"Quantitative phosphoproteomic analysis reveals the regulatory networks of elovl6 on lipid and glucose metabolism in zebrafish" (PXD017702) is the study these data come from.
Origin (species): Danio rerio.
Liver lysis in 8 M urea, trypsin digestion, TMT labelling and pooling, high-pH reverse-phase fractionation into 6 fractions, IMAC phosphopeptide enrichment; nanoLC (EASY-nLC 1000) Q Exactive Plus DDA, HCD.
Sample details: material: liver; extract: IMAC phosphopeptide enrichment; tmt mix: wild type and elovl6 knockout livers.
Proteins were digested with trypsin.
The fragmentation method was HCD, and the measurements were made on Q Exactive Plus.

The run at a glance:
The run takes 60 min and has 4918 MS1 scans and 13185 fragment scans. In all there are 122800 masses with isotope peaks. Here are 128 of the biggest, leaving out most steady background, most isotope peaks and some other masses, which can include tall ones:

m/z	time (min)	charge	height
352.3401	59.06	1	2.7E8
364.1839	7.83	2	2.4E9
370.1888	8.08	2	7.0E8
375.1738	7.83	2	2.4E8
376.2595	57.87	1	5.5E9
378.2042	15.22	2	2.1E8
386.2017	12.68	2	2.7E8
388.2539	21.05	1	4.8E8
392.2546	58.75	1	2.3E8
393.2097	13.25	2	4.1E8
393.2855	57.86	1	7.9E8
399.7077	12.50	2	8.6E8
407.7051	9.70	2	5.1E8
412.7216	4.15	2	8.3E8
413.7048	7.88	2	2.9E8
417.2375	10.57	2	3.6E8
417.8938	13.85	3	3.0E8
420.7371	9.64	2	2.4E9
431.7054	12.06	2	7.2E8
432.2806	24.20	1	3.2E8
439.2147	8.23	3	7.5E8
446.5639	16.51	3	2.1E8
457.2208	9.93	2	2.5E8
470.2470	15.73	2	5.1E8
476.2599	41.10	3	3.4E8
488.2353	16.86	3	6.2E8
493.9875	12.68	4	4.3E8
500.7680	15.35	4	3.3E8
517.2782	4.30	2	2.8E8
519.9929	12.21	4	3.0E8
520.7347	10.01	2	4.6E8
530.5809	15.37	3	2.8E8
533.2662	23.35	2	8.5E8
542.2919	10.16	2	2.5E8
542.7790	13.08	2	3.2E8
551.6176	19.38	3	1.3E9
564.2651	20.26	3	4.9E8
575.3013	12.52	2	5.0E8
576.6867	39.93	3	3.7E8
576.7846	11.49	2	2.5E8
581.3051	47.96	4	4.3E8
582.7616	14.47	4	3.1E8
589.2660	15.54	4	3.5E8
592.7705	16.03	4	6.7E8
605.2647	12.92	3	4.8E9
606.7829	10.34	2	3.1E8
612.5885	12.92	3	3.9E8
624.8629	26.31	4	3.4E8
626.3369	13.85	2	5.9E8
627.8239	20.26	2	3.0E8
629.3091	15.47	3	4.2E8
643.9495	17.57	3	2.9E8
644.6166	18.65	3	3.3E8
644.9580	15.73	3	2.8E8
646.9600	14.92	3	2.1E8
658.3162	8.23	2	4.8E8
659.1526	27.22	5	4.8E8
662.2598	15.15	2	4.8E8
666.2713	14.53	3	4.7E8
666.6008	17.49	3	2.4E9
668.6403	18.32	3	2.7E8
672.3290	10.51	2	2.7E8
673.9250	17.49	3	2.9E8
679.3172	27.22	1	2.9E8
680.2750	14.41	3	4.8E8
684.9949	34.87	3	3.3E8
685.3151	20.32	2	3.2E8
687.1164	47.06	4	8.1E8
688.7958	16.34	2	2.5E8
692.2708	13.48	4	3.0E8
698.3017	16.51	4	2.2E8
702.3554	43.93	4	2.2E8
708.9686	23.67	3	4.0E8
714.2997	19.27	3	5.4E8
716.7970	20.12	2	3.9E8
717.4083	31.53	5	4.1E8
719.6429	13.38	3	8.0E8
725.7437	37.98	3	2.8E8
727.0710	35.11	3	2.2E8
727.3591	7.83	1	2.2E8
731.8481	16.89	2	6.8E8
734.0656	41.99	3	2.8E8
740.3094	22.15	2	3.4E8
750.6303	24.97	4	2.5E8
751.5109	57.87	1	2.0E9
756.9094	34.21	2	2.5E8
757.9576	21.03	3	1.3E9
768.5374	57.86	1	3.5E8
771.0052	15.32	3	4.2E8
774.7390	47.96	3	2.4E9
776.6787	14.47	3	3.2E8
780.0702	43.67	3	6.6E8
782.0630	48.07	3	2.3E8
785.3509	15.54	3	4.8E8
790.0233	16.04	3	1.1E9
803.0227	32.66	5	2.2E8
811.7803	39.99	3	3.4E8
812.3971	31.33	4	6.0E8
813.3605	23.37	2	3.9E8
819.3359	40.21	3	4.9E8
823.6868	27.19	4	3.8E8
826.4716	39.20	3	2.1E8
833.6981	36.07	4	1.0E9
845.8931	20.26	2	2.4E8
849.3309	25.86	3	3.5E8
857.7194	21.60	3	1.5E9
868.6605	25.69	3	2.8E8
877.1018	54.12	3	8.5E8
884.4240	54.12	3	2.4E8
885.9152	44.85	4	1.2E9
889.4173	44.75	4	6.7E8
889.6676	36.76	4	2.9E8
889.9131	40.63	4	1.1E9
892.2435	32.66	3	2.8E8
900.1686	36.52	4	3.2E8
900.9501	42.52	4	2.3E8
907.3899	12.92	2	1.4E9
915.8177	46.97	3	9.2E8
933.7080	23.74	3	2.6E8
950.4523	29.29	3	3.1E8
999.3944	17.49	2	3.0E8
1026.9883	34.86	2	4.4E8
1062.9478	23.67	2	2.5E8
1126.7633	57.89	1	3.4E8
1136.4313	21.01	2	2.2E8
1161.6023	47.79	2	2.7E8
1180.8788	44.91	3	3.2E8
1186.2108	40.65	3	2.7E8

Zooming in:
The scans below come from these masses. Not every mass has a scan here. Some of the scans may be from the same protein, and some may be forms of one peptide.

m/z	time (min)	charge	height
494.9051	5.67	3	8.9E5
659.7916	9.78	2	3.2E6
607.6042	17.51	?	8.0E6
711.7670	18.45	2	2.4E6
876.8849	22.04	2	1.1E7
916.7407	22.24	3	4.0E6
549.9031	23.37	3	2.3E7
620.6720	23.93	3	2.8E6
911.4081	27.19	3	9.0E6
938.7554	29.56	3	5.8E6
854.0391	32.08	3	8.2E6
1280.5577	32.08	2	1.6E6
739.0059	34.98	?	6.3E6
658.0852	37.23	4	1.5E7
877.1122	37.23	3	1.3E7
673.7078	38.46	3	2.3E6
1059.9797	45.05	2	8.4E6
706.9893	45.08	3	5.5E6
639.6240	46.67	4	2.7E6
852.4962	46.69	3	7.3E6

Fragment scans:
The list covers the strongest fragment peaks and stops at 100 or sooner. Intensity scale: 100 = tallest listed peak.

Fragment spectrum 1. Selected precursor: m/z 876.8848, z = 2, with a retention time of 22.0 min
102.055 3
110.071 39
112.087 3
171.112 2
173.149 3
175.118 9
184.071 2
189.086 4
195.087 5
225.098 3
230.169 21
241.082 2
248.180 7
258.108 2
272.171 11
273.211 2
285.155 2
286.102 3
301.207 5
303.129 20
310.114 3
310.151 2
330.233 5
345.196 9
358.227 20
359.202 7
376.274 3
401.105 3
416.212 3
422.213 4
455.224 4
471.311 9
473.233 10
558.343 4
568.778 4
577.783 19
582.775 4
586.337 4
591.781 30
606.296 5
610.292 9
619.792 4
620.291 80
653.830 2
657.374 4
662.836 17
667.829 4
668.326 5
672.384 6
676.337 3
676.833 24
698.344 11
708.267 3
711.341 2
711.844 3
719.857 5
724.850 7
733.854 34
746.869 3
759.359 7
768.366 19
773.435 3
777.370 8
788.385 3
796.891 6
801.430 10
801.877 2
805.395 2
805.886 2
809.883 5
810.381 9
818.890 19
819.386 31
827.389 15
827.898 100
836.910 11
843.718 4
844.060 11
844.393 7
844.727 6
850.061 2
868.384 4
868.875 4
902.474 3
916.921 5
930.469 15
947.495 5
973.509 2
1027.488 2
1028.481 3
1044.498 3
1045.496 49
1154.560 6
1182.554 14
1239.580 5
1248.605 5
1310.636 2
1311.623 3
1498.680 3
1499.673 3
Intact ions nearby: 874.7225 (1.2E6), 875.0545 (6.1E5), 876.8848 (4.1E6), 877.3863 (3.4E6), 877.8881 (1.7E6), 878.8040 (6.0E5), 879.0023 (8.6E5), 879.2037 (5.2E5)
Peptide candidates: {"[+229.1629]-QLSNEEDHGLNST[+79.9663]": 0.85, "[+229.1629]-QLSNEEDHGLNS[+79.9663]T": 0.15}
Explained peaks (first sequence): 401.11 y3; 708.27 y6; 358.23 b1; 471.31 b2; 558.34 b3; 672.38 b4; 801.43 b5; 930.47 b6; 1045.50 b7; 1182.55 b8; 591.78 b8 2+; 1239.58 b9; 620.29 b9 2+; 676.83 b10 2+; 733.85 b11 2+; 777.37 b12 2+; 102.06 y1-H3PO4; 189.09 y2-H3PO4; 303.13 y3-H3PO4; 416.21 y4-H3PO4; 473.23 y5-H3PO4; 610.29 y6-H3PO4; 1027.49 b7-H2O; 582.78 b8-H2O 2+; 667.83 b10-H2O 2+; 668.33 b10-NH3 2+; 724.85 b11-H2O 2+; 768.37 b12-H2O 2+; 330.23 a1; 773.44 a5; 902.47 a6; 1154.56 a8; 827.90 prec-H3PO4 2+; 171.11 internal GL; 195.09 internal HG; 285.16 internal GLN; 310.11 internal DHG; 422.21 internal HGLN; 110.07 H immonium; 230.17 tag ion

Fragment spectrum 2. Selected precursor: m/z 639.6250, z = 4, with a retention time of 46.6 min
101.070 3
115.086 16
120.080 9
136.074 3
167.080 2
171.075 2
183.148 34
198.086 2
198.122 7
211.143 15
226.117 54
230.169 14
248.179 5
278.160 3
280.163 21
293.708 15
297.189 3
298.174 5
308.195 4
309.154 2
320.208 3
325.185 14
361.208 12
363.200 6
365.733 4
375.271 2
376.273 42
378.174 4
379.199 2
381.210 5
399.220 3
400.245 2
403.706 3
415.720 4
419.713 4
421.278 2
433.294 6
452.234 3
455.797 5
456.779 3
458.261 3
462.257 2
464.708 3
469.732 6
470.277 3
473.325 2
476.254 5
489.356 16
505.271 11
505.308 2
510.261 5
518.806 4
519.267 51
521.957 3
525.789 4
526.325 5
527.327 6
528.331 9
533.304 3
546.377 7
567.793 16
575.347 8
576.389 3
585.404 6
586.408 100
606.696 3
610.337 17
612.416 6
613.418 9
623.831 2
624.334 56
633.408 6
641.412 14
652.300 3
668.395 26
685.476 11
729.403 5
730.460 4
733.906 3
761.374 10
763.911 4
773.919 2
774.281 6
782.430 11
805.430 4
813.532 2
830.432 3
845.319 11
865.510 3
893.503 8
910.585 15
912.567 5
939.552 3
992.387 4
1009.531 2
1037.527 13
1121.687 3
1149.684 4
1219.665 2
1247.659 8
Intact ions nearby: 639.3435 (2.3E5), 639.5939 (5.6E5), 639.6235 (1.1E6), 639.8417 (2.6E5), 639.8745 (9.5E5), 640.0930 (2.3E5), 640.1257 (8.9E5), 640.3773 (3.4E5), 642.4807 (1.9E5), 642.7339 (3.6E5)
Peptide candidates: {"[+229.1629]-RGTIS[+79.9663]GGVPIPISTPQVPLK[+229.1629]": 0.50, "[+229.1629]-RGT[+79.9663]ISGGVPIPISTPQVPLK[+229.1629]": 0.50}
Explained peaks (first sequence): 376.27 y1; 489.36 y2; 586.41 y3; 293.71 y3 2+; 685.48 y4; 813.53 y5; 910.59 y6; 455.80 y6 2+; 469.73 b7 2+; 1037.53 b8; 519.27 b8 2+; 567.79 b9 2+; 1247.66 b10; 624.33 b10 2+; 729.40 b12 2+; 526.33 b3-H2O; 320.21 b4-H2O 2+; 403.71 b5-H2O 2+; 939.55 b8-H3PO4; 470.28 b8-H3PO4 2+; 510.26 b8-H2O 2+; 518.81 b9-H3PO4 2+; 1149.68 b10-H3PO4; 575.35 b10-H3PO4 2+; 763.91 b13-H2O 2+; 1009.53 a8; 1219.67 a10; 183.15 internal PI-CO; 198.12 internal PQ-CO; 211.14 internal PI; 226.12 internal PQ; 280.16 internal PIS-H2O; 298.17 internal PIS; 308.20 internal PIP; 325.19 internal PQV; 399.22 internal PIST; 421.28 internal PIPI; 101.07 Q immonium; 230.17 tag ion

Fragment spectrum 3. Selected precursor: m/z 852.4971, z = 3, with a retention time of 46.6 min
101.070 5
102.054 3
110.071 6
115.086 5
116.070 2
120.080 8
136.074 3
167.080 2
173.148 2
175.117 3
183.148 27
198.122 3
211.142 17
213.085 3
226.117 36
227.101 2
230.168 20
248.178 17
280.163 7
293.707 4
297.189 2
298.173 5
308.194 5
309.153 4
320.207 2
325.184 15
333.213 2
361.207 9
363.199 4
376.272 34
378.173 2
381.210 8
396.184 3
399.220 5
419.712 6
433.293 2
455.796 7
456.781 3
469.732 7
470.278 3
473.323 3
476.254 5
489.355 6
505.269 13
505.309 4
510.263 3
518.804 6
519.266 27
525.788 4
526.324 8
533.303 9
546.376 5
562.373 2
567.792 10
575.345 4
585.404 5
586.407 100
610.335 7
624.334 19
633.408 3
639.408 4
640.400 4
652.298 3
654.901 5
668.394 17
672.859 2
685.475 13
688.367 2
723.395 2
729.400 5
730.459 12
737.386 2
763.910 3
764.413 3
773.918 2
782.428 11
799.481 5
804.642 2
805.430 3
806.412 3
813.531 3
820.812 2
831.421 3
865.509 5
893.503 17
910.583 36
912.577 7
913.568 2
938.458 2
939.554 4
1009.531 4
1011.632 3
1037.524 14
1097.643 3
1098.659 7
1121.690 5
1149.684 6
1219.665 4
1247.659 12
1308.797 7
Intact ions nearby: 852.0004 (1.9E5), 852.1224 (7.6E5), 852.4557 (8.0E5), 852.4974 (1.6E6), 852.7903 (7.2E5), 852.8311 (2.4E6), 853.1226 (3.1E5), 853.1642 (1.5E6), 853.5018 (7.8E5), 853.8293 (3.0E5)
Peptide candidates: {"[+229.1629]-RGT[+79.9663]ISGGVPIPISTPQVPLK[+229.1629]": 0.90, "[+229.1629]-RGTIS[+79.9663]GGVPIPISTPQVPLK[+229.1629]": 0.05}
Explained peaks (first sequence): 376.27 y1; 489.36 y2; 586.41 y3; 293.71 y3 2+; 685.48 y4; 813.53 y5; 910.58 y6; 455.80 y6 2+; 1011.63 y7; 1098.66 y8; 1308.80 y10; 654.90 y10 2+; 737.39 b4; 938.46 b7; 469.73 b7 2+; 1037.52 b8; 519.27 b8 2+; 567.79 b9 2+; 1247.66 b10; 624.33 b10 2+; 672.86 b11 2+; 729.40 b12 2+; 526.32 b3-H3PO4; 639.41 b4-H3PO4; 320.21 b4-H3PO4 2+; 806.41 b5-H2O; 939.55 b8-H3PO4; 470.28 b8-H3PO4 2+; 510.26 b8-H2O 2+; 518.80 b9-H3PO4 2+; 1149.68 b10-H3PO4; 575.35 b10-H3PO4 2+; 763.91 b13-H2O 2+; 1009.53 a8; 1219.67 a10; 183.15 internal PI-CO; 198.12 internal PQ-CO; 211.14 internal PI; 226.12 internal PQ; 280.16 internal PIS-H2O; 298.17 internal PIS; 308.19 internal PIP; 325.18 internal PQV; 399.22 internal PIST; 101.07 Q immonium; 230.17 tag ion; 764.41 b13-H2O 2+ isotope

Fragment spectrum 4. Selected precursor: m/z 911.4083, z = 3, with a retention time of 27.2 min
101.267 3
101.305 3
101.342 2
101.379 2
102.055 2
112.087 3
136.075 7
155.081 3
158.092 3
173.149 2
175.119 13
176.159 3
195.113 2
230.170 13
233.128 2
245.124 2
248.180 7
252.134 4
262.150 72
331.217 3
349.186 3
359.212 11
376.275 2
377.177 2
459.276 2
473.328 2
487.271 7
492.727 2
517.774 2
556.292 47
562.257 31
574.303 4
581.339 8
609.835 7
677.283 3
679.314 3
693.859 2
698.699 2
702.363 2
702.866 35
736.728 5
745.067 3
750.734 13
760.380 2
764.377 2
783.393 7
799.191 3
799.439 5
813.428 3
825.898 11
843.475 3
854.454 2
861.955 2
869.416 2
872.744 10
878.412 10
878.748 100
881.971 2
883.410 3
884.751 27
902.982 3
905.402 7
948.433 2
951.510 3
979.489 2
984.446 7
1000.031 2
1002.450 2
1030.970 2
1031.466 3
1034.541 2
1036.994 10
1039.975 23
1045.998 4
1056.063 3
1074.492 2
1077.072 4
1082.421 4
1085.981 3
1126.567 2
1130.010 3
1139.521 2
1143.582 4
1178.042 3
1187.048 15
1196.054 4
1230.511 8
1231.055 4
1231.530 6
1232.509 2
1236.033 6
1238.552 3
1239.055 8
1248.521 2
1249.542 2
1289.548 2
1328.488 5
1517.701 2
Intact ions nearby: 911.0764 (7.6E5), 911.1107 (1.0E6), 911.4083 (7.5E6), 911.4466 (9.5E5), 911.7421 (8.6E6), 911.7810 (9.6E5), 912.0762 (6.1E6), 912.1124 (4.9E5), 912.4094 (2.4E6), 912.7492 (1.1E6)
Peptide candidates: {"[+229.1629]-EQS[+79.9663]PSEDMDGEALK[+229.1629]DGQDSR": 0.75, "[+229.1629]-EQSPS[+79.9663]EDMDGEALK[+229.1629]DGQDSR": 0.25}
Explained peaks (first sequence): 175.12 y1; 262.15 y2; 377.18 y3; 562.26 y5; 677.28 y6; 1034.54 y7; 517.77 y7 2+; 609.84 y9 2+; 702.87 y11 2+; 760.38 y12 2+; 825.90 y13 2+; 883.41 y14 2+; 1039.98 y17 2+; 359.21 b1; 487.27 b2; 1082.42 b7; 1328.49 b9; 1085.98 b15 2+; 1236.03 b18 2+; 158.09 y1-NH3; 245.12 y2-NH3; 693.86 y11-H2O 2+; 1030.97 y17-H2O 2+; 1031.47 y17-NH3 2+; 1074.49 y18-H3PO4 2+; 556.29 b3-H3PO4; 869.42 b6-H3PO4; 984.45 b7-H3PO4; 1230.51 b9-H3PO4; 979.49 b14-H3PO4 2+; 1036.99 b15-H3PO4 2+; 1187.05 b18-H3PO4 2+; 331.22 a1; 459.28 a2; 878.75 prec-H3PO4 3+; 905.40 prec-H2O 3+; 102.06 E immonium; 112.09 R-NH3 immonium; 230.17 tag ion

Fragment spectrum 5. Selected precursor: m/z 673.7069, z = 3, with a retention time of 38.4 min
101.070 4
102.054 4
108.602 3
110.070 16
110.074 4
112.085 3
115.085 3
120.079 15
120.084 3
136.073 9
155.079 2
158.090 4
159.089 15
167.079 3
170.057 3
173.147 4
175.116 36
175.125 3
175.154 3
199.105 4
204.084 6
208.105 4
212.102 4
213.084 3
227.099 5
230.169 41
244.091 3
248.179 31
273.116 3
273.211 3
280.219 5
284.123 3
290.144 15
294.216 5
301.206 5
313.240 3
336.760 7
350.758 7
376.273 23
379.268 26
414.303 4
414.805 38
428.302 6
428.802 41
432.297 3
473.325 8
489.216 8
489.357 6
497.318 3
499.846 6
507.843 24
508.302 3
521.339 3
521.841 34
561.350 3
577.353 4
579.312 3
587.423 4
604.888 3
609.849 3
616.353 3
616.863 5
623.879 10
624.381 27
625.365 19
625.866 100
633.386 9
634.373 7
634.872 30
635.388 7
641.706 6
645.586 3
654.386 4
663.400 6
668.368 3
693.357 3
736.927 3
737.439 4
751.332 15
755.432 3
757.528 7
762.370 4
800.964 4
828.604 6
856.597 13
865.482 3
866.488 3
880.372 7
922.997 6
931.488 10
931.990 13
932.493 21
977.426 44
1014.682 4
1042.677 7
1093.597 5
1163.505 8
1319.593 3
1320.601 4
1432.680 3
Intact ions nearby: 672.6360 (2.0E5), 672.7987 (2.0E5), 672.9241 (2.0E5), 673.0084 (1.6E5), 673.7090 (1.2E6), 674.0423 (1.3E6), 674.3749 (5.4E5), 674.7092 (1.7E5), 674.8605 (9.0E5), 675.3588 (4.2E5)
Peptide candidates: {"[+229.1629]-K[+229.1629]LGVWPEGFQEDR": 0.99}
Explained peaks: 175.12 y1; 290.14 y2; 751.33 y6; 880.37 y7; 977.43 y8; 489.22 y8 2+; 1163.51 y9; 1319.59 y11; 1432.68 y12; 587.42 b1; 294.22 b1 2+; 350.76 b2 2+; 757.53 b3; 379.27 b3 2+; 856.60 b4; 428.80 b4 2+; 1042.68 b5; 521.84 b5 2+; 663.40 b8 2+; 736.93 b9 2+; 800.96 b10 2+; 865.48 b11 2+; 923.00 b12 2+; 158.09 y1-NH3; 273.12 y2-NH3; 828.60 a4; 1014.68 a5; 284.12 internal PEG; 101.07 Q immonium; 102.05 E immonium; 112.09 R-NH3 immonium; 120.08 F immonium; 159.09 W immonium; 230.17 tag ion; 1320.60 y11 isotope

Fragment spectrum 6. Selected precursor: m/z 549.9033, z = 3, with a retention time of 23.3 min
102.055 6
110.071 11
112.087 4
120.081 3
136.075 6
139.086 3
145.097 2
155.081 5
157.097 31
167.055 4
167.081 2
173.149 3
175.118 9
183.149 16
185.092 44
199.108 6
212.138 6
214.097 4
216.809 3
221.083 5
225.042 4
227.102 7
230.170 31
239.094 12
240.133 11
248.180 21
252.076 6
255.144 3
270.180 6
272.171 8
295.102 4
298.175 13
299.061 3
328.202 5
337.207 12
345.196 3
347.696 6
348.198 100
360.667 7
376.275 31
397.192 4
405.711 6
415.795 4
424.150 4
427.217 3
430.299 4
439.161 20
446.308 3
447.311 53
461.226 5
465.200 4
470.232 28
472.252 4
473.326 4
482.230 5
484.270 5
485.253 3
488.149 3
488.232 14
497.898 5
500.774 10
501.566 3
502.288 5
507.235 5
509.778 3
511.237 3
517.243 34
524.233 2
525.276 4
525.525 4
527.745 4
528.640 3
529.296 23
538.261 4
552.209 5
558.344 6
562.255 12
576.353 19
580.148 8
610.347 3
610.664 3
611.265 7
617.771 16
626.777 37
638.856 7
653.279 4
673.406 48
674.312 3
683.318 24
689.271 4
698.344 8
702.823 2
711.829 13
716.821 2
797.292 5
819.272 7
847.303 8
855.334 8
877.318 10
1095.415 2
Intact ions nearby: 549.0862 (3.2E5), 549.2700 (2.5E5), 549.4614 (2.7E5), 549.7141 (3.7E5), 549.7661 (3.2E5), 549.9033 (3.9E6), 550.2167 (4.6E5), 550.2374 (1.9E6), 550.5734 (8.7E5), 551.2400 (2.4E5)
Peptide candidates: not identified

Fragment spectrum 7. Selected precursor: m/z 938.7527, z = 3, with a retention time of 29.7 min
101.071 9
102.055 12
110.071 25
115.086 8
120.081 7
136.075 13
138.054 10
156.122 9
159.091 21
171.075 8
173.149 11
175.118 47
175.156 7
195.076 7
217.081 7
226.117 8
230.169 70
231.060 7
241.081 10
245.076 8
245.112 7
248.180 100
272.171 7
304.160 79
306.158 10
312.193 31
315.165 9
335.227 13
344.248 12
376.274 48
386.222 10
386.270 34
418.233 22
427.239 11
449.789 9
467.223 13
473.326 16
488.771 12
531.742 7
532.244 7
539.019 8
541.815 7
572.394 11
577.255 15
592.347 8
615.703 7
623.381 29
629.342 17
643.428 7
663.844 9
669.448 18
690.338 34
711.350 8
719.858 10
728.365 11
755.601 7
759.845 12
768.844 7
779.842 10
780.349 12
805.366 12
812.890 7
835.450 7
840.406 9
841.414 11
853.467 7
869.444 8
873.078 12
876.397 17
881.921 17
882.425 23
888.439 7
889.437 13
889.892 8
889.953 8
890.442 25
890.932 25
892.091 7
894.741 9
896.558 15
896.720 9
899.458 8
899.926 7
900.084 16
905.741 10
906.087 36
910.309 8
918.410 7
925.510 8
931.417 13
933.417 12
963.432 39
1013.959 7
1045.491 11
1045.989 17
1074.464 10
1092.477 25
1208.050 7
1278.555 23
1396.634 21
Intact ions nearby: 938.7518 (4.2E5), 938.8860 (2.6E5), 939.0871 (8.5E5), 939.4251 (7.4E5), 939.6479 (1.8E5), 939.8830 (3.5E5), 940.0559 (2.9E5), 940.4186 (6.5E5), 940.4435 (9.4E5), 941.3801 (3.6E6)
Peptide candidates: {"[+229.1629]-RPAS[+79.9663]PDETGSTQWQ[+0.9840]SADLGTDER": 0.90}
Explained peaks: 175.12 y1; 304.16 y2; 577.26 y5; 690.34 y6; 805.37 y7; 876.40 y8; 963.43 y9; 1092.48 y10; 1278.56 y11; 386.27 b1; 467.22 b6 2+; 531.74 b7 2+; 768.84 b12 2+; 1074.46 y10-H2O; 623.38 b4-H3PO4; 312.19 b4-H3PO4 2+; 418.23 b6-H3PO4 2+; 719.86 b12-H3PO4 2+; 759.85 b12-H2O 2+; 812.89 b13-H3PO4 2+; 1013.96 b17-H3PO4 2+; 906.09 prec-H3PO4 3+; 101.07 Q immonium; 102.06 E immonium; 159.09 W immonium; 230.17 tag ion; 532.24 b7 2+ isotope

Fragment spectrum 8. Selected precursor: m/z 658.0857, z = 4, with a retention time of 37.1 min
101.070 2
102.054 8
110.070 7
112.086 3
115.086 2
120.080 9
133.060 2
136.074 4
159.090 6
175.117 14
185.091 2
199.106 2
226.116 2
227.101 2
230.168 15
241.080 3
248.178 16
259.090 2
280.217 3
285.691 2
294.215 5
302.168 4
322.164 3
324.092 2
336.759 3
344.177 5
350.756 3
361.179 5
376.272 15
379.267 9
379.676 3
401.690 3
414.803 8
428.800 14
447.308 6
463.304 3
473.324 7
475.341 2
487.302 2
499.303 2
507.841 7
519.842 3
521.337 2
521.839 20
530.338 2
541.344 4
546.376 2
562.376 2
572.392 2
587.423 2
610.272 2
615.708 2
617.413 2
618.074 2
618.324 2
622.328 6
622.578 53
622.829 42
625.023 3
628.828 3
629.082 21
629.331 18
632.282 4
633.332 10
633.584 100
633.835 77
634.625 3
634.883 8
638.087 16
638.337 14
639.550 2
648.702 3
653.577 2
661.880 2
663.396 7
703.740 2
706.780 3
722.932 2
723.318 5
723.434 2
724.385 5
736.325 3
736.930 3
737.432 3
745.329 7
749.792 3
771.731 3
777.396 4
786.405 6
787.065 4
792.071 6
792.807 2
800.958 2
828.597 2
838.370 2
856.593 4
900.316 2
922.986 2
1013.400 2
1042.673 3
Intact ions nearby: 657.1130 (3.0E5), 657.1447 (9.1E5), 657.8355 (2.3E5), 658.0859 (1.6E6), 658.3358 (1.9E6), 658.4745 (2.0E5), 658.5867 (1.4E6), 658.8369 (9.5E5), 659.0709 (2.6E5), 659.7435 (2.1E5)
Against scan 5, the neutral mass is about 610.21 Da heavier. Recurring here: scan 5's b4 2+, b5, b5 2+, b8 2+, b9 2+, b10 2+, b12 2+ and y1.
Peptide candidates: {"[+229.1629]-K[+229.1629]LGVWPEGFQEDRTS[+79.9663]GER": 0.75, "[+229.1629]-K[+229.1629]LGVWPEGFQEDRT[+79.9663]SGER": 0.25}
Explained peaks (first sequence): 175.12 y1; 361.18 y3; 587.42 b1; 294.22 b1 2+; 350.76 b2 2+; 379.27 b3 2+; 856.59 b4; 428.80 b4 2+; 1042.67 b5; 521.84 b5 2+; 634.88 b7 2+; 663.40 b8 2+; 736.93 b9 2+; 800.96 b10 2+; 922.99 b12 2+; 344.18 y6-H3PO4 2+; 401.69 y7-H3PO4 2+; 632.28 y11-H3PO4 2+; 745.33 y13-H3PO4 2+; 838.37 y14-H3PO4 2+; 828.60 a4; 633.58 prec-H3PO4 4+; 653.58 prec-H2O 4+; 101.07 Q immonium; 102.05 E immonium; 112.09 R-NH3 immonium; 120.08 F immonium; 159.09 W immonium; 230.17 tag ion; 633.84 prec-H3PO4 4+ isotope; 737.43 b9 2+ isotope

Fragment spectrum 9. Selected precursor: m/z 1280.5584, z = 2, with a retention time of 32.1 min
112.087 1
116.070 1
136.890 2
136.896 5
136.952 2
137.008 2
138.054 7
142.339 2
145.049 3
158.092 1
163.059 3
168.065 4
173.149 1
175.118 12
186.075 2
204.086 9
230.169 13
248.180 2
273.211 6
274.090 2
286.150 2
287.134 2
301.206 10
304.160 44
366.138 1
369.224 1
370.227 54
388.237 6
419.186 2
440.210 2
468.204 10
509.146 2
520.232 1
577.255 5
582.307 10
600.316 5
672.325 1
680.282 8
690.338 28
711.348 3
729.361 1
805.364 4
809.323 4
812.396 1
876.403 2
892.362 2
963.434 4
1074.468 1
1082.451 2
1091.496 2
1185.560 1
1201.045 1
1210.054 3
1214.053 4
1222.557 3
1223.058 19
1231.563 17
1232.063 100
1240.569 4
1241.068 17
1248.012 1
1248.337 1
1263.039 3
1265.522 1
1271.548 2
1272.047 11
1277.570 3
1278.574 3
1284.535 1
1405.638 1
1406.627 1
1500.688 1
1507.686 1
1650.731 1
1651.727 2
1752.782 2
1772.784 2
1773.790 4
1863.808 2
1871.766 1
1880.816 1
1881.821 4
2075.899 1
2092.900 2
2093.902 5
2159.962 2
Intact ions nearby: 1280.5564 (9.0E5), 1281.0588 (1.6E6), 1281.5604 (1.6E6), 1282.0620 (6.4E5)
Relative to scan 7, the neutral mass is about 254.13 Da lighter. The peaks in common include scan 7's y1, y2, y5, y6, y7, y8 and y9.
Peptide candidates: {"[+229.1629]-AS[+79.9663]PDETGSTQWQSADLGTDER": 0.99}
Explained peaks: 175.12 y1; 304.16 y2; 419.19 y3; 520.23 y4; 577.26 y5; 690.34 y6; 805.36 y7; 876.40 y8; 963.43 y9; 1091.50 y10; 1277.57 y11; 1405.64 y12; 1650.73 y15; 1880.82 y17; 2092.90 y19; 301.21 b1; 468.20 b2; 680.28 b4; 809.32 b5; 158.09 y1-NH3; 286.15 y2-H2O; 287.13 y2-NH3; 672.33 y6-H2O; 1074.47 y10-NH3; 370.23 b2-H3PO4; 582.31 b4-H3PO4; 711.35 b5-H3PO4; 812.40 b6-H3PO4; 892.36 b6-H2O; 1185.56 b10-H3PO4; 1265.52 b10-H2O; 1772.78 b15-H3PO4; 273.21 a1; 440.21 a2; 1231.56 prec-H3PO4 2+; 1271.55 prec-H2O 2+; 1272.05 prec-NH3 2+; 112.09 R-NH3 immonium; 230.17 tag ion; 1278.57 y11 isotope; 1651.73 y15 isotope; 1773.79 b15-H3PO4 isotope

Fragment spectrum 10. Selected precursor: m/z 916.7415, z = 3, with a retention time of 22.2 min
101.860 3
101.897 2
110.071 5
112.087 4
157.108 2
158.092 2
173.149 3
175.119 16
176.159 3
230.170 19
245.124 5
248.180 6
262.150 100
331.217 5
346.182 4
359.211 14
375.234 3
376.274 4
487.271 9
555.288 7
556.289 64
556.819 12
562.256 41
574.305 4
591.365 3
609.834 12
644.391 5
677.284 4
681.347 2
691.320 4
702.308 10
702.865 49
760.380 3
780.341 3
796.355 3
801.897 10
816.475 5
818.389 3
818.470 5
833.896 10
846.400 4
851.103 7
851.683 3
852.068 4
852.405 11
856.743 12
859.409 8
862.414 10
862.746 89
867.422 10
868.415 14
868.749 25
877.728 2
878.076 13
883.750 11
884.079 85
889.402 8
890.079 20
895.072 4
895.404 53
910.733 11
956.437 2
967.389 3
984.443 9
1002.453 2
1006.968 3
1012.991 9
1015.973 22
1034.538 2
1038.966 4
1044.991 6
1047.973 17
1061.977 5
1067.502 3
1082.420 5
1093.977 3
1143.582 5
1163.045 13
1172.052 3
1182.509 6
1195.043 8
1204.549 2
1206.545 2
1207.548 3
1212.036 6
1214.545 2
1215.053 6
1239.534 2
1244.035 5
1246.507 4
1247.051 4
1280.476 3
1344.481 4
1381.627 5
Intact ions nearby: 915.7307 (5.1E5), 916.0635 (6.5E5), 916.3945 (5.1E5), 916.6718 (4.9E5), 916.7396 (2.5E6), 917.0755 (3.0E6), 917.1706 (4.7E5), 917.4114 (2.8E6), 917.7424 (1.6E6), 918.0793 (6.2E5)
Peptide candidates: {"[+229.1629]-EQS[+79.9663]PSEDM[+15.9949]DGEALK[+229.1629]DGQDSR": 0.90, "[+229.1629]-EQSPS[+79.9663]EDM[+15.9949]DGEALK[+229.1629]DGQDSR": 0.10}
Explained peaks (first sequence): 175.12 y1; 262.15 y2; 562.26 y5; 677.28 y6; 1034.54 y7; 609.83 y9 2+; 702.87 y11 2+; 760.38 y12 2+; 833.90 y13 2+; 1047.97 y17 2+; 359.21 b1; 487.27 b2; 967.39 b6; 1082.42 b7; 1344.48 b9; 1093.98 b15 2+; 1244.04 b18 2+; 157.11 y1-H2O; 158.09 y1-NH3; 245.12 y2-NH3; 801.90 y13-CH4SO 2+; 1015.97 y17-CH4SO 2+; 1038.97 y17-H2O 2+; 556.29 b3-H3PO4; 984.44 b7-H3PO4; 1246.51 b9-H3PO4; 1280.48 b9-CH4SO; 1044.99 b15-H3PO4 2+; 1195.04 b18-H3PO4 2+; 331.22 a1; 884.08 prec-H3PO4 3+; 895.40 prec-CH4SO 3+; 910.73 prec-H2O 3+; 112.09 R-NH3 immonium; 230.17 tag ion

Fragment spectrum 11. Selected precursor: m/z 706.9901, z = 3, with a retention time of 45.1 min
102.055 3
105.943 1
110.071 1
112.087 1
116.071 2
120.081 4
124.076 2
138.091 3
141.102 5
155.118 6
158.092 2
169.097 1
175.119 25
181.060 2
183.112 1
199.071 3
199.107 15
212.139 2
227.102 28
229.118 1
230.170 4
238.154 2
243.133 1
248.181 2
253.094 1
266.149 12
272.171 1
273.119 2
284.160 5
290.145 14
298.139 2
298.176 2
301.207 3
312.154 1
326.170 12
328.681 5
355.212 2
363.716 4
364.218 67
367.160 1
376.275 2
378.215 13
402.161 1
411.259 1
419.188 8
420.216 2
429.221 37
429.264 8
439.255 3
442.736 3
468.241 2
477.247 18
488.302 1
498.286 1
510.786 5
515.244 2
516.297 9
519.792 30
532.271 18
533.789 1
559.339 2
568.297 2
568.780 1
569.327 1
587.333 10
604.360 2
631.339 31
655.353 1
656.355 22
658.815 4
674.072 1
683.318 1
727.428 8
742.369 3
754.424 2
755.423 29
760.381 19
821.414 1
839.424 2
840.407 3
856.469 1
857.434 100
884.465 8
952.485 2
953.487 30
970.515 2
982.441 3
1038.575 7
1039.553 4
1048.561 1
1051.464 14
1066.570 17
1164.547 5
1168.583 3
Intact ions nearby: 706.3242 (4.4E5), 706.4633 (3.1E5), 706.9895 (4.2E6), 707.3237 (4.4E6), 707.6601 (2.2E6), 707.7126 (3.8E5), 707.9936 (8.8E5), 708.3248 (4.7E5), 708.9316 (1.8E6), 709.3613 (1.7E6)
Peptide candidates: {"[+229.1629]-AQSAS[+79.9663]VES[+79.9663]IPEVLEDR": 0.99}
Explained peaks: 175.12 y1; 290.15 y2; 419.19 y3; 532.27 y4; 631.34 y5; 760.38 y6; 857.43 y7; 429.22 y7 2+; 970.52 y8; 683.32 y11 2+; 301.21 b1; 429.26 b2; 516.30 b3; 587.33 b4; 982.44 b7; 158.09 y1-NH3; 273.12 y2-NH3; 402.16 y3-NH3; 515.24 y4-NH3; 742.37 y6-H2O; 839.42 y7-H2O; 840.41 y7-NH3; 420.22 y7-H2O 2+; 953.49 y8-NH3; 477.25 y8-NH3 2+; 1168.58 y10-H3PO4; 498.29 b3-H2O; 569.33 b4-H2O; 656.36 b5-H3PO4; 755.42 b6-H3PO4; 884.47 b7-H3PO4; 1051.46 b8-H3PO4; 1164.55 b9-H3PO4; 488.30 a3; 559.34 a4; 199.11 internal PE-CO; 227.10 internal PE; 229.12 internal VE; 243.13 internal LE; 326.17 internal PEV; 439.26 internal IPEV; 568.30 internal PEVLE; 102.06 E immonium; 112.09 R-NH3 immonium; 230.17 tag ion

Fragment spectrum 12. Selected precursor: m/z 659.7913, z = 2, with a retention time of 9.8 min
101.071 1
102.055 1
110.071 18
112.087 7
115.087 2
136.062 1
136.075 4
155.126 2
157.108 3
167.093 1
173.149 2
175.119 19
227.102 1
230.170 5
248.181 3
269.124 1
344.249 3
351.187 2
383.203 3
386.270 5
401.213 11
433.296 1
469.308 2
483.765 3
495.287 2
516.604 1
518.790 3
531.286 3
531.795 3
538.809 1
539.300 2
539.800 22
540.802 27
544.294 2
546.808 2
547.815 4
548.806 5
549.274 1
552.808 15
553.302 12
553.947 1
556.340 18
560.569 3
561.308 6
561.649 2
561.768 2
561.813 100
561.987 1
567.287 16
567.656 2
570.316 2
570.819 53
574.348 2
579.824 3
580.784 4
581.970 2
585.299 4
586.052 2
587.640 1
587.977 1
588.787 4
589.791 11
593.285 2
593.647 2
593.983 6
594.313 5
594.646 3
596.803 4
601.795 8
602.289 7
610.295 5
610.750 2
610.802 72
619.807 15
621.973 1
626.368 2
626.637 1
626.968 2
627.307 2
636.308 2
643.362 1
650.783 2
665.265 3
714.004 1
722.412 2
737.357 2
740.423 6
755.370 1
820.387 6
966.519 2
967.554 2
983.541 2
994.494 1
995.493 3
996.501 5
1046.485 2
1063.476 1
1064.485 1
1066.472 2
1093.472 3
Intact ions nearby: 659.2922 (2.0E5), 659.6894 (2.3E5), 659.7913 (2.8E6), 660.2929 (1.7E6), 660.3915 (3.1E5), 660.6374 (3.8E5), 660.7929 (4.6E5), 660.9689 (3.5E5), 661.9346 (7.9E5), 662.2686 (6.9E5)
Peptide candidates: {"[+229.1629]-RTS[+79.9663]PS[+79.9663]PER": 0.98}
Explained peaks: 175.12 y1; 401.21 y3; 665.27 y5; 386.27 b1; 157.11 y1-H2O; 383.20 y3-H2O; 567.29 y5-H3PO4; 469.31 b2-H2O; 556.34 b3-H3PO4; 636.31 b3-H2O; 820.39 b5-H3PO4; 1046.49 b7-H3PO4; 610.80 prec-H3PO4 2+; 650.78 prec-H2O 2+; 102.06 E immonium; 112.09 R-NH3 immonium; 230.17 tag ion

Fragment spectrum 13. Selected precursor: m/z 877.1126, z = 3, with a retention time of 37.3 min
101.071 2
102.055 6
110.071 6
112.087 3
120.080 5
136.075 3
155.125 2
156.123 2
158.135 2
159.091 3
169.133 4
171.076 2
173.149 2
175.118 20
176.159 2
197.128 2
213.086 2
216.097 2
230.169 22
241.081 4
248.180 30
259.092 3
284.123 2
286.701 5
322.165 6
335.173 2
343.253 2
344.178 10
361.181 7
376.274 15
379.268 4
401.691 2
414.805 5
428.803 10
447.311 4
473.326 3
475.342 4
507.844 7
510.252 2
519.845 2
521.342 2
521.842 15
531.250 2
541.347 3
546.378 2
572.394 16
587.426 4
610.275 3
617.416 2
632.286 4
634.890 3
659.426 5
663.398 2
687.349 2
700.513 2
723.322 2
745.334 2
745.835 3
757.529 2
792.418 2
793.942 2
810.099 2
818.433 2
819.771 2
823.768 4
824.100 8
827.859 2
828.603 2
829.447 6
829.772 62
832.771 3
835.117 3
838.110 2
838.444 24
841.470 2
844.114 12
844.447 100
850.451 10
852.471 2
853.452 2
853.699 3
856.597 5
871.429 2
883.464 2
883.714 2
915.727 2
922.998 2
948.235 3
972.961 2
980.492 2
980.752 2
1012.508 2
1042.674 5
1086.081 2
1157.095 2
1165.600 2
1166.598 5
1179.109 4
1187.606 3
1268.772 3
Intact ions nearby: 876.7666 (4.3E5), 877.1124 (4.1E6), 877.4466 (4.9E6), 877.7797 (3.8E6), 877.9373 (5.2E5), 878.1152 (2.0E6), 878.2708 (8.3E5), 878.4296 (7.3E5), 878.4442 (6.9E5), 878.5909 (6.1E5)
Against scan 5, the neutral mass is about 610.22 Da heavier. The peaks in common include that scan's b3 2+, b4, b4 2+, b5, b5 2+, b8 2+, b12 2+ and y1.
Peptide candidates: {"[+229.1629]-K[+229.1629]LGVWPEGFQEDRTS[+79.9663]GER": 0.80, "[+229.1629]-K[+229.1629]LGVWPEGFQEDRT[+79.9663]SGER": 0.20}
Explained peaks (first sequence): 175.12 y1; 361.18 y3; 587.43 b1; 700.51 b2; 757.53 b3; 379.27 b3 2+; 856.60 b4; 428.80 b4 2+; 1042.67 b5; 521.84 b5 2+; 1268.77 b7; 634.89 b7 2+; 663.40 b8 2+; 923.00 b12 2+; 531.25 y5-H3PO4; 687.35 y6-H3PO4; 344.18 y6-H3PO4 2+; 401.69 y7-H3PO4 2+; 632.29 y11-H3PO4 2+; 745.33 y13-H3PO4 2+; 972.96 y17-H3PO4 2+; 1086.08 b15-H3PO4 2+; 1179.11 b17-H3PO4 2+; 828.60 a4; 844.45 prec-H3PO4 3+; 871.43 prec-NH3 3+; 284.12 internal PEG; 101.07 Q immonium; 102.06 E immonium; 112.09 R-NH3 immonium; 120.08 F immonium; 159.09 W immonium; 230.17 tag ion; 745.84 y13-H3PO4 2+ isotope

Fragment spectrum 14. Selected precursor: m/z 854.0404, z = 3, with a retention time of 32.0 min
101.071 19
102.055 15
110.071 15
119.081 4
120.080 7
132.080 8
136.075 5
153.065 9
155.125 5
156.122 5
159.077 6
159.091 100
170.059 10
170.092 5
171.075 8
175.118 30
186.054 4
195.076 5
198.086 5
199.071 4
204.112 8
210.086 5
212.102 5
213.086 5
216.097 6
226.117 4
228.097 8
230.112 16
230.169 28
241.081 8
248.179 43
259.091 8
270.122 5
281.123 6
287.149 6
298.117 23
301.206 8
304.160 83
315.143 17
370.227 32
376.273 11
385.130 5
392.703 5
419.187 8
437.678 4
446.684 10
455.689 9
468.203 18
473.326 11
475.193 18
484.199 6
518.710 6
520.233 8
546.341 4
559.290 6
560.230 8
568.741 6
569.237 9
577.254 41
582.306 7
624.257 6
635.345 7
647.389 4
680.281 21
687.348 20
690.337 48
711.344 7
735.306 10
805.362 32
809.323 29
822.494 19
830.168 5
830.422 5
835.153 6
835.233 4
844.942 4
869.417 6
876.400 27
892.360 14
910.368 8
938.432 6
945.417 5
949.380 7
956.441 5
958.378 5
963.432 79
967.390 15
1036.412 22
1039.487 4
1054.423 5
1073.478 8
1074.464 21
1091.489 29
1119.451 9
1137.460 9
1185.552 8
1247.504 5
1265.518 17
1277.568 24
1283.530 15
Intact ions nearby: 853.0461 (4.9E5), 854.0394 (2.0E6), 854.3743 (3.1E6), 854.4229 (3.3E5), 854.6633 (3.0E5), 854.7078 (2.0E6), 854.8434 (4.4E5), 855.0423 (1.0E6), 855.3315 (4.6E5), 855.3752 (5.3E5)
The same neutral mass as scan 9, in a different charge state and at about the same time. The peaks in common include scan 9's y4, y5, y6, y7, y8, y9, y10 and y11.
Peptide candidates: {"[+229.1629]-AS[+79.9663]PDETGSTQWQSADLGTDER": 0.99}
Explained peaks: 175.12 y1; 304.16 y2; 419.19 y3; 520.23 y4; 577.25 y5; 690.34 y6; 805.36 y7; 876.40 y8; 963.43 y9; 1091.49 y10; 1277.57 y11; 301.21 b1; 468.20 b2; 680.28 b4; 809.32 b5; 910.37 b6; 967.39 b7; 1054.42 b8; 1283.53 b10; 560.23 y5-NH3; 945.42 y9-H2O; 1073.48 y10-H2O; 1074.46 y10-NH3; 370.23 b2-H3PO4; 582.31 b4-H3PO4; 711.34 b5-H3PO4; 892.36 b6-H2O; 869.42 b7-H3PO4; 949.38 b7-H2O; 956.44 b8-H3PO4; 1036.41 b8-H2O; 1137.46 b9-H2O; 1185.55 b10-H3PO4; 1265.52 b10-H2O; 159.08 internal TG; 198.09 internal QS-H2O; 212.10 internal TQ-H2O; 213.09 internal PD; 216.10 internal QS; 230.11 internal TQ; 287.15 internal QW-CO; 315.14 internal QW; 101.07 Q immonium; 102.06 E immonium; 159.09 W immonium; 230.17 tag ion

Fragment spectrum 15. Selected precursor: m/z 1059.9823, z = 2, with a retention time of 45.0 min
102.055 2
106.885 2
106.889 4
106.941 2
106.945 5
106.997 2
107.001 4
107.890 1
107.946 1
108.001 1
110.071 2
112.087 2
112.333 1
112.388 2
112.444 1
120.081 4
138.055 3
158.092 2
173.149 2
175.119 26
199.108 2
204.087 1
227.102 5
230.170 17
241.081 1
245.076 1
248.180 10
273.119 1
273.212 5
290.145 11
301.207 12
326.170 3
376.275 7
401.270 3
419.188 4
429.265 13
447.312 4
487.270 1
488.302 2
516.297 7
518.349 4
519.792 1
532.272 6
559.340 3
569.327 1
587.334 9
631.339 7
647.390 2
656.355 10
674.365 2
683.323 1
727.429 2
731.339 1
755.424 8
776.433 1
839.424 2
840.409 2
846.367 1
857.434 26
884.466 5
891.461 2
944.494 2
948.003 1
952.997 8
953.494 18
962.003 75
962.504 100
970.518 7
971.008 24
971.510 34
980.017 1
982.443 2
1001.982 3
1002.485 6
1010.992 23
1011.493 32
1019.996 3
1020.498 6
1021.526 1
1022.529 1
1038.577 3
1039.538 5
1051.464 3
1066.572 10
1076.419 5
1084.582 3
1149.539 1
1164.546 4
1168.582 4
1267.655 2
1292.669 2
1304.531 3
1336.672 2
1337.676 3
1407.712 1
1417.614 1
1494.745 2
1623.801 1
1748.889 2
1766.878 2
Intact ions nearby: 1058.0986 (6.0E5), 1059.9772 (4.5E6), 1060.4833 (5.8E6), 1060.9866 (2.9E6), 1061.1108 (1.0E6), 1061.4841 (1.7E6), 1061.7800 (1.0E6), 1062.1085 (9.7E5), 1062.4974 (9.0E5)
The same neutral mass as scan 11, in a different charge state and at about the same time. Shared peaks include scan 11's y1, y2, y3, y4, y5, y7, y8 and y11 2+.
Peptide candidates: {"[+229.1629]-AQSAS[+79.9663]VES[+79.9663]IPEVLEDR": 0.99}
Explained peaks: 175.12 y1; 290.15 y2; 419.19 y3; 532.27 y4; 631.34 y5; 857.43 y7; 970.52 y8; 683.32 y11 2+; 301.21 b1; 429.27 b2; 516.30 b3; 587.33 b4; 982.44 b7; 158.09 y1-NH3; 273.12 y2-NH3; 839.42 y7-H2O; 840.41 y7-NH3; 953.49 y8-NH3; 1039.54 y9-H3PO4; 1168.58 y10-H3PO4; 1267.66 y11-H3PO4; 569.33 b4-H2O; 656.36 b5-H3PO4; 755.42 b6-H3PO4; 884.47 b7-H3PO4; 1164.55 b9-H3PO4; 273.21 a1; 401.27 a2; 488.30 a3; 559.34 a4; 1010.99 prec-H3PO4 2+; 1051.46 prec-NH3 2+; 326.17 internal PEV; 102.06 E immonium; 112.09 R-NH3 immonium; 230.17 tag ion; 1011.49 prec-H3PO4 2+ isotope

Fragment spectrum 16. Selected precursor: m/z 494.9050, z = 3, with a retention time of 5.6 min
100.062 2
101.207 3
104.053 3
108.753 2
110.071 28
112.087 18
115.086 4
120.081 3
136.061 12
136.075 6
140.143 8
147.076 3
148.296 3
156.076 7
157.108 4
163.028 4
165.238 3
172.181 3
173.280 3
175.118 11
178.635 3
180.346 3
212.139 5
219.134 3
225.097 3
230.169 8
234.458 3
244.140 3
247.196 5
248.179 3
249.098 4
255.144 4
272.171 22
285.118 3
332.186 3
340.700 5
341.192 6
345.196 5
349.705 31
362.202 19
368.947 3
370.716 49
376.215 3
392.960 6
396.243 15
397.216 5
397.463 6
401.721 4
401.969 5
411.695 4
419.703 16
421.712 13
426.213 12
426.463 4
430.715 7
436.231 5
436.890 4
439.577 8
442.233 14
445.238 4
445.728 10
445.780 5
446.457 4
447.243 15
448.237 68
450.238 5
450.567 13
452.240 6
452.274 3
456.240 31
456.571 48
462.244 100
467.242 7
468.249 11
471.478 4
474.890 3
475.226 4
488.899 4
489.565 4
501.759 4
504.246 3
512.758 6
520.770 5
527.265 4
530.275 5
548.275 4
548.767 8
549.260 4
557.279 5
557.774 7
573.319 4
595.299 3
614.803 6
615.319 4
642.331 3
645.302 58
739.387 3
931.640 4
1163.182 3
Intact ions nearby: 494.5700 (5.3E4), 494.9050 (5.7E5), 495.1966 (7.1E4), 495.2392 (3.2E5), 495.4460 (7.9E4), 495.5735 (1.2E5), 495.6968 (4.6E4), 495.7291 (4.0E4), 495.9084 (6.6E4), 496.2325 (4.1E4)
Peptide candidates: {"[+229.1629]-DGQDSRRS[+79.9663]PR": 0.90}
Explained peaks: 175.12 y1; 272.17 y2; 419.70 y6 2+; 345.20 b1; 530.28 b3; 645.30 b4; 157.11 y1-H2O; 255.14 y2-NH3; 341.19 y3-H3PO4; 370.72 y6-H3PO4 2+; 520.77 y9-H3PO4 2+; 557.28 b8-H3PO4 2+; 462.24 prec-H3PO4 3+; 488.90 prec-H2O 3+; 112.09 R-NH3 immonium; 230.17 tag ion

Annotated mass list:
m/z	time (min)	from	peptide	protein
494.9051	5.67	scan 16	[+229.1629]-DGQDSRRS[+79.9663]PR	atrx
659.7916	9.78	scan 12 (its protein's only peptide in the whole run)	[+229.1629]-RTS[+79.9663]PS[+79.9663]PER	esr1 (rests on one peptide)
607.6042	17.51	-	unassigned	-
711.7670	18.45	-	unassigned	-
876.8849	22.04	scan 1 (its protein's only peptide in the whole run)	[+229.1629]-QLSNEEDHGLNST[+79.9663] (site uncertain)	tcof1 (rests on one peptide)
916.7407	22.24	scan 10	[+229.1629]-EQS[+79.9663]PSEDM[+15.9949]DGEALK[+229.1629]DGQDSR (site uncertain)	atrx
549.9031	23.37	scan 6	unassigned	-
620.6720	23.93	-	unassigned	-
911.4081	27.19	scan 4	[+229.1629]-EQS[+79.9663]PSEDMDGEALK[+229.1629]DGQDSR (site uncertain)	atrx
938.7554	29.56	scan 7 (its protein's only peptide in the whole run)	[+229.1629]-RPAS[+79.9663]PDETGSTQWQ[+0.9840]SADLGTDER	smap (rests on one peptide)
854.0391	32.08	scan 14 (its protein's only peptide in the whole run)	[+229.1629]-AS[+79.9663]PDETGSTQWQSADLGTDER	smap (rests on one peptide)
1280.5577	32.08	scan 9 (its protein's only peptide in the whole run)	[+229.1629]-AS[+79.9663]PDETGSTQWQSADLGTDER	smap (rests on one peptide)
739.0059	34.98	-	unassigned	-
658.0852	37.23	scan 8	[+229.1629]-K[+229.1629]LGVWPEGFQEDRTS[+79.9663]GER (site uncertain)	eif1ad
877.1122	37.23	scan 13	[+229.1629]-K[+229.1629]LGVWPEGFQEDRTS[+79.9663]GER (site uncertain)	eif1ad
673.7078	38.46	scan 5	[+229.1629]-K[+229.1629]LGVWPEGFQEDR	eif1ad
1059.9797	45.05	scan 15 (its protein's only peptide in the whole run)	[+229.1629]-AQSAS[+79.9663]VES[+79.9663]IPEVLEDR	gbf1 (rests on one peptide)
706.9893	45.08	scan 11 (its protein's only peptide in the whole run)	[+229.1629]-AQSAS[+79.9663]VES[+79.9663]IPEVLEDR	gbf1 (rests on one peptide)
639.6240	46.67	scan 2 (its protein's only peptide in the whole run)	[+229.1629]-RGTIS[+79.9663]GGVPIPISTPQVPLK[+229.1629] (site uncertain)	mtss1 (rests on one peptide)
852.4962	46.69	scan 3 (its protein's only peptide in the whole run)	[+229.1629]-RGT[+79.9663]ISGGVPIPISTPQVPLK[+229.1629] (site uncertain)	mtss1 (rests on one peptide)

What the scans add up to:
- Scans 4, 10 and 16: 2 peptides of DNA helicase (atrx, A0A8M9QKH6). These scans cover residues 601-624 of its 2053 residues.
- Scans 5, 8 and 13: 2 peptides of Probable RNA-binding protein EIF1AD (eif1ad, Q7SY07). These scans cover residues 98-115 of its 172 residues.
- Scans 7, 9 and 14: 2 peptides of Small acidic protein (smap, Q7ZVC9). These scans cover residues 13-35 of its 171 residues.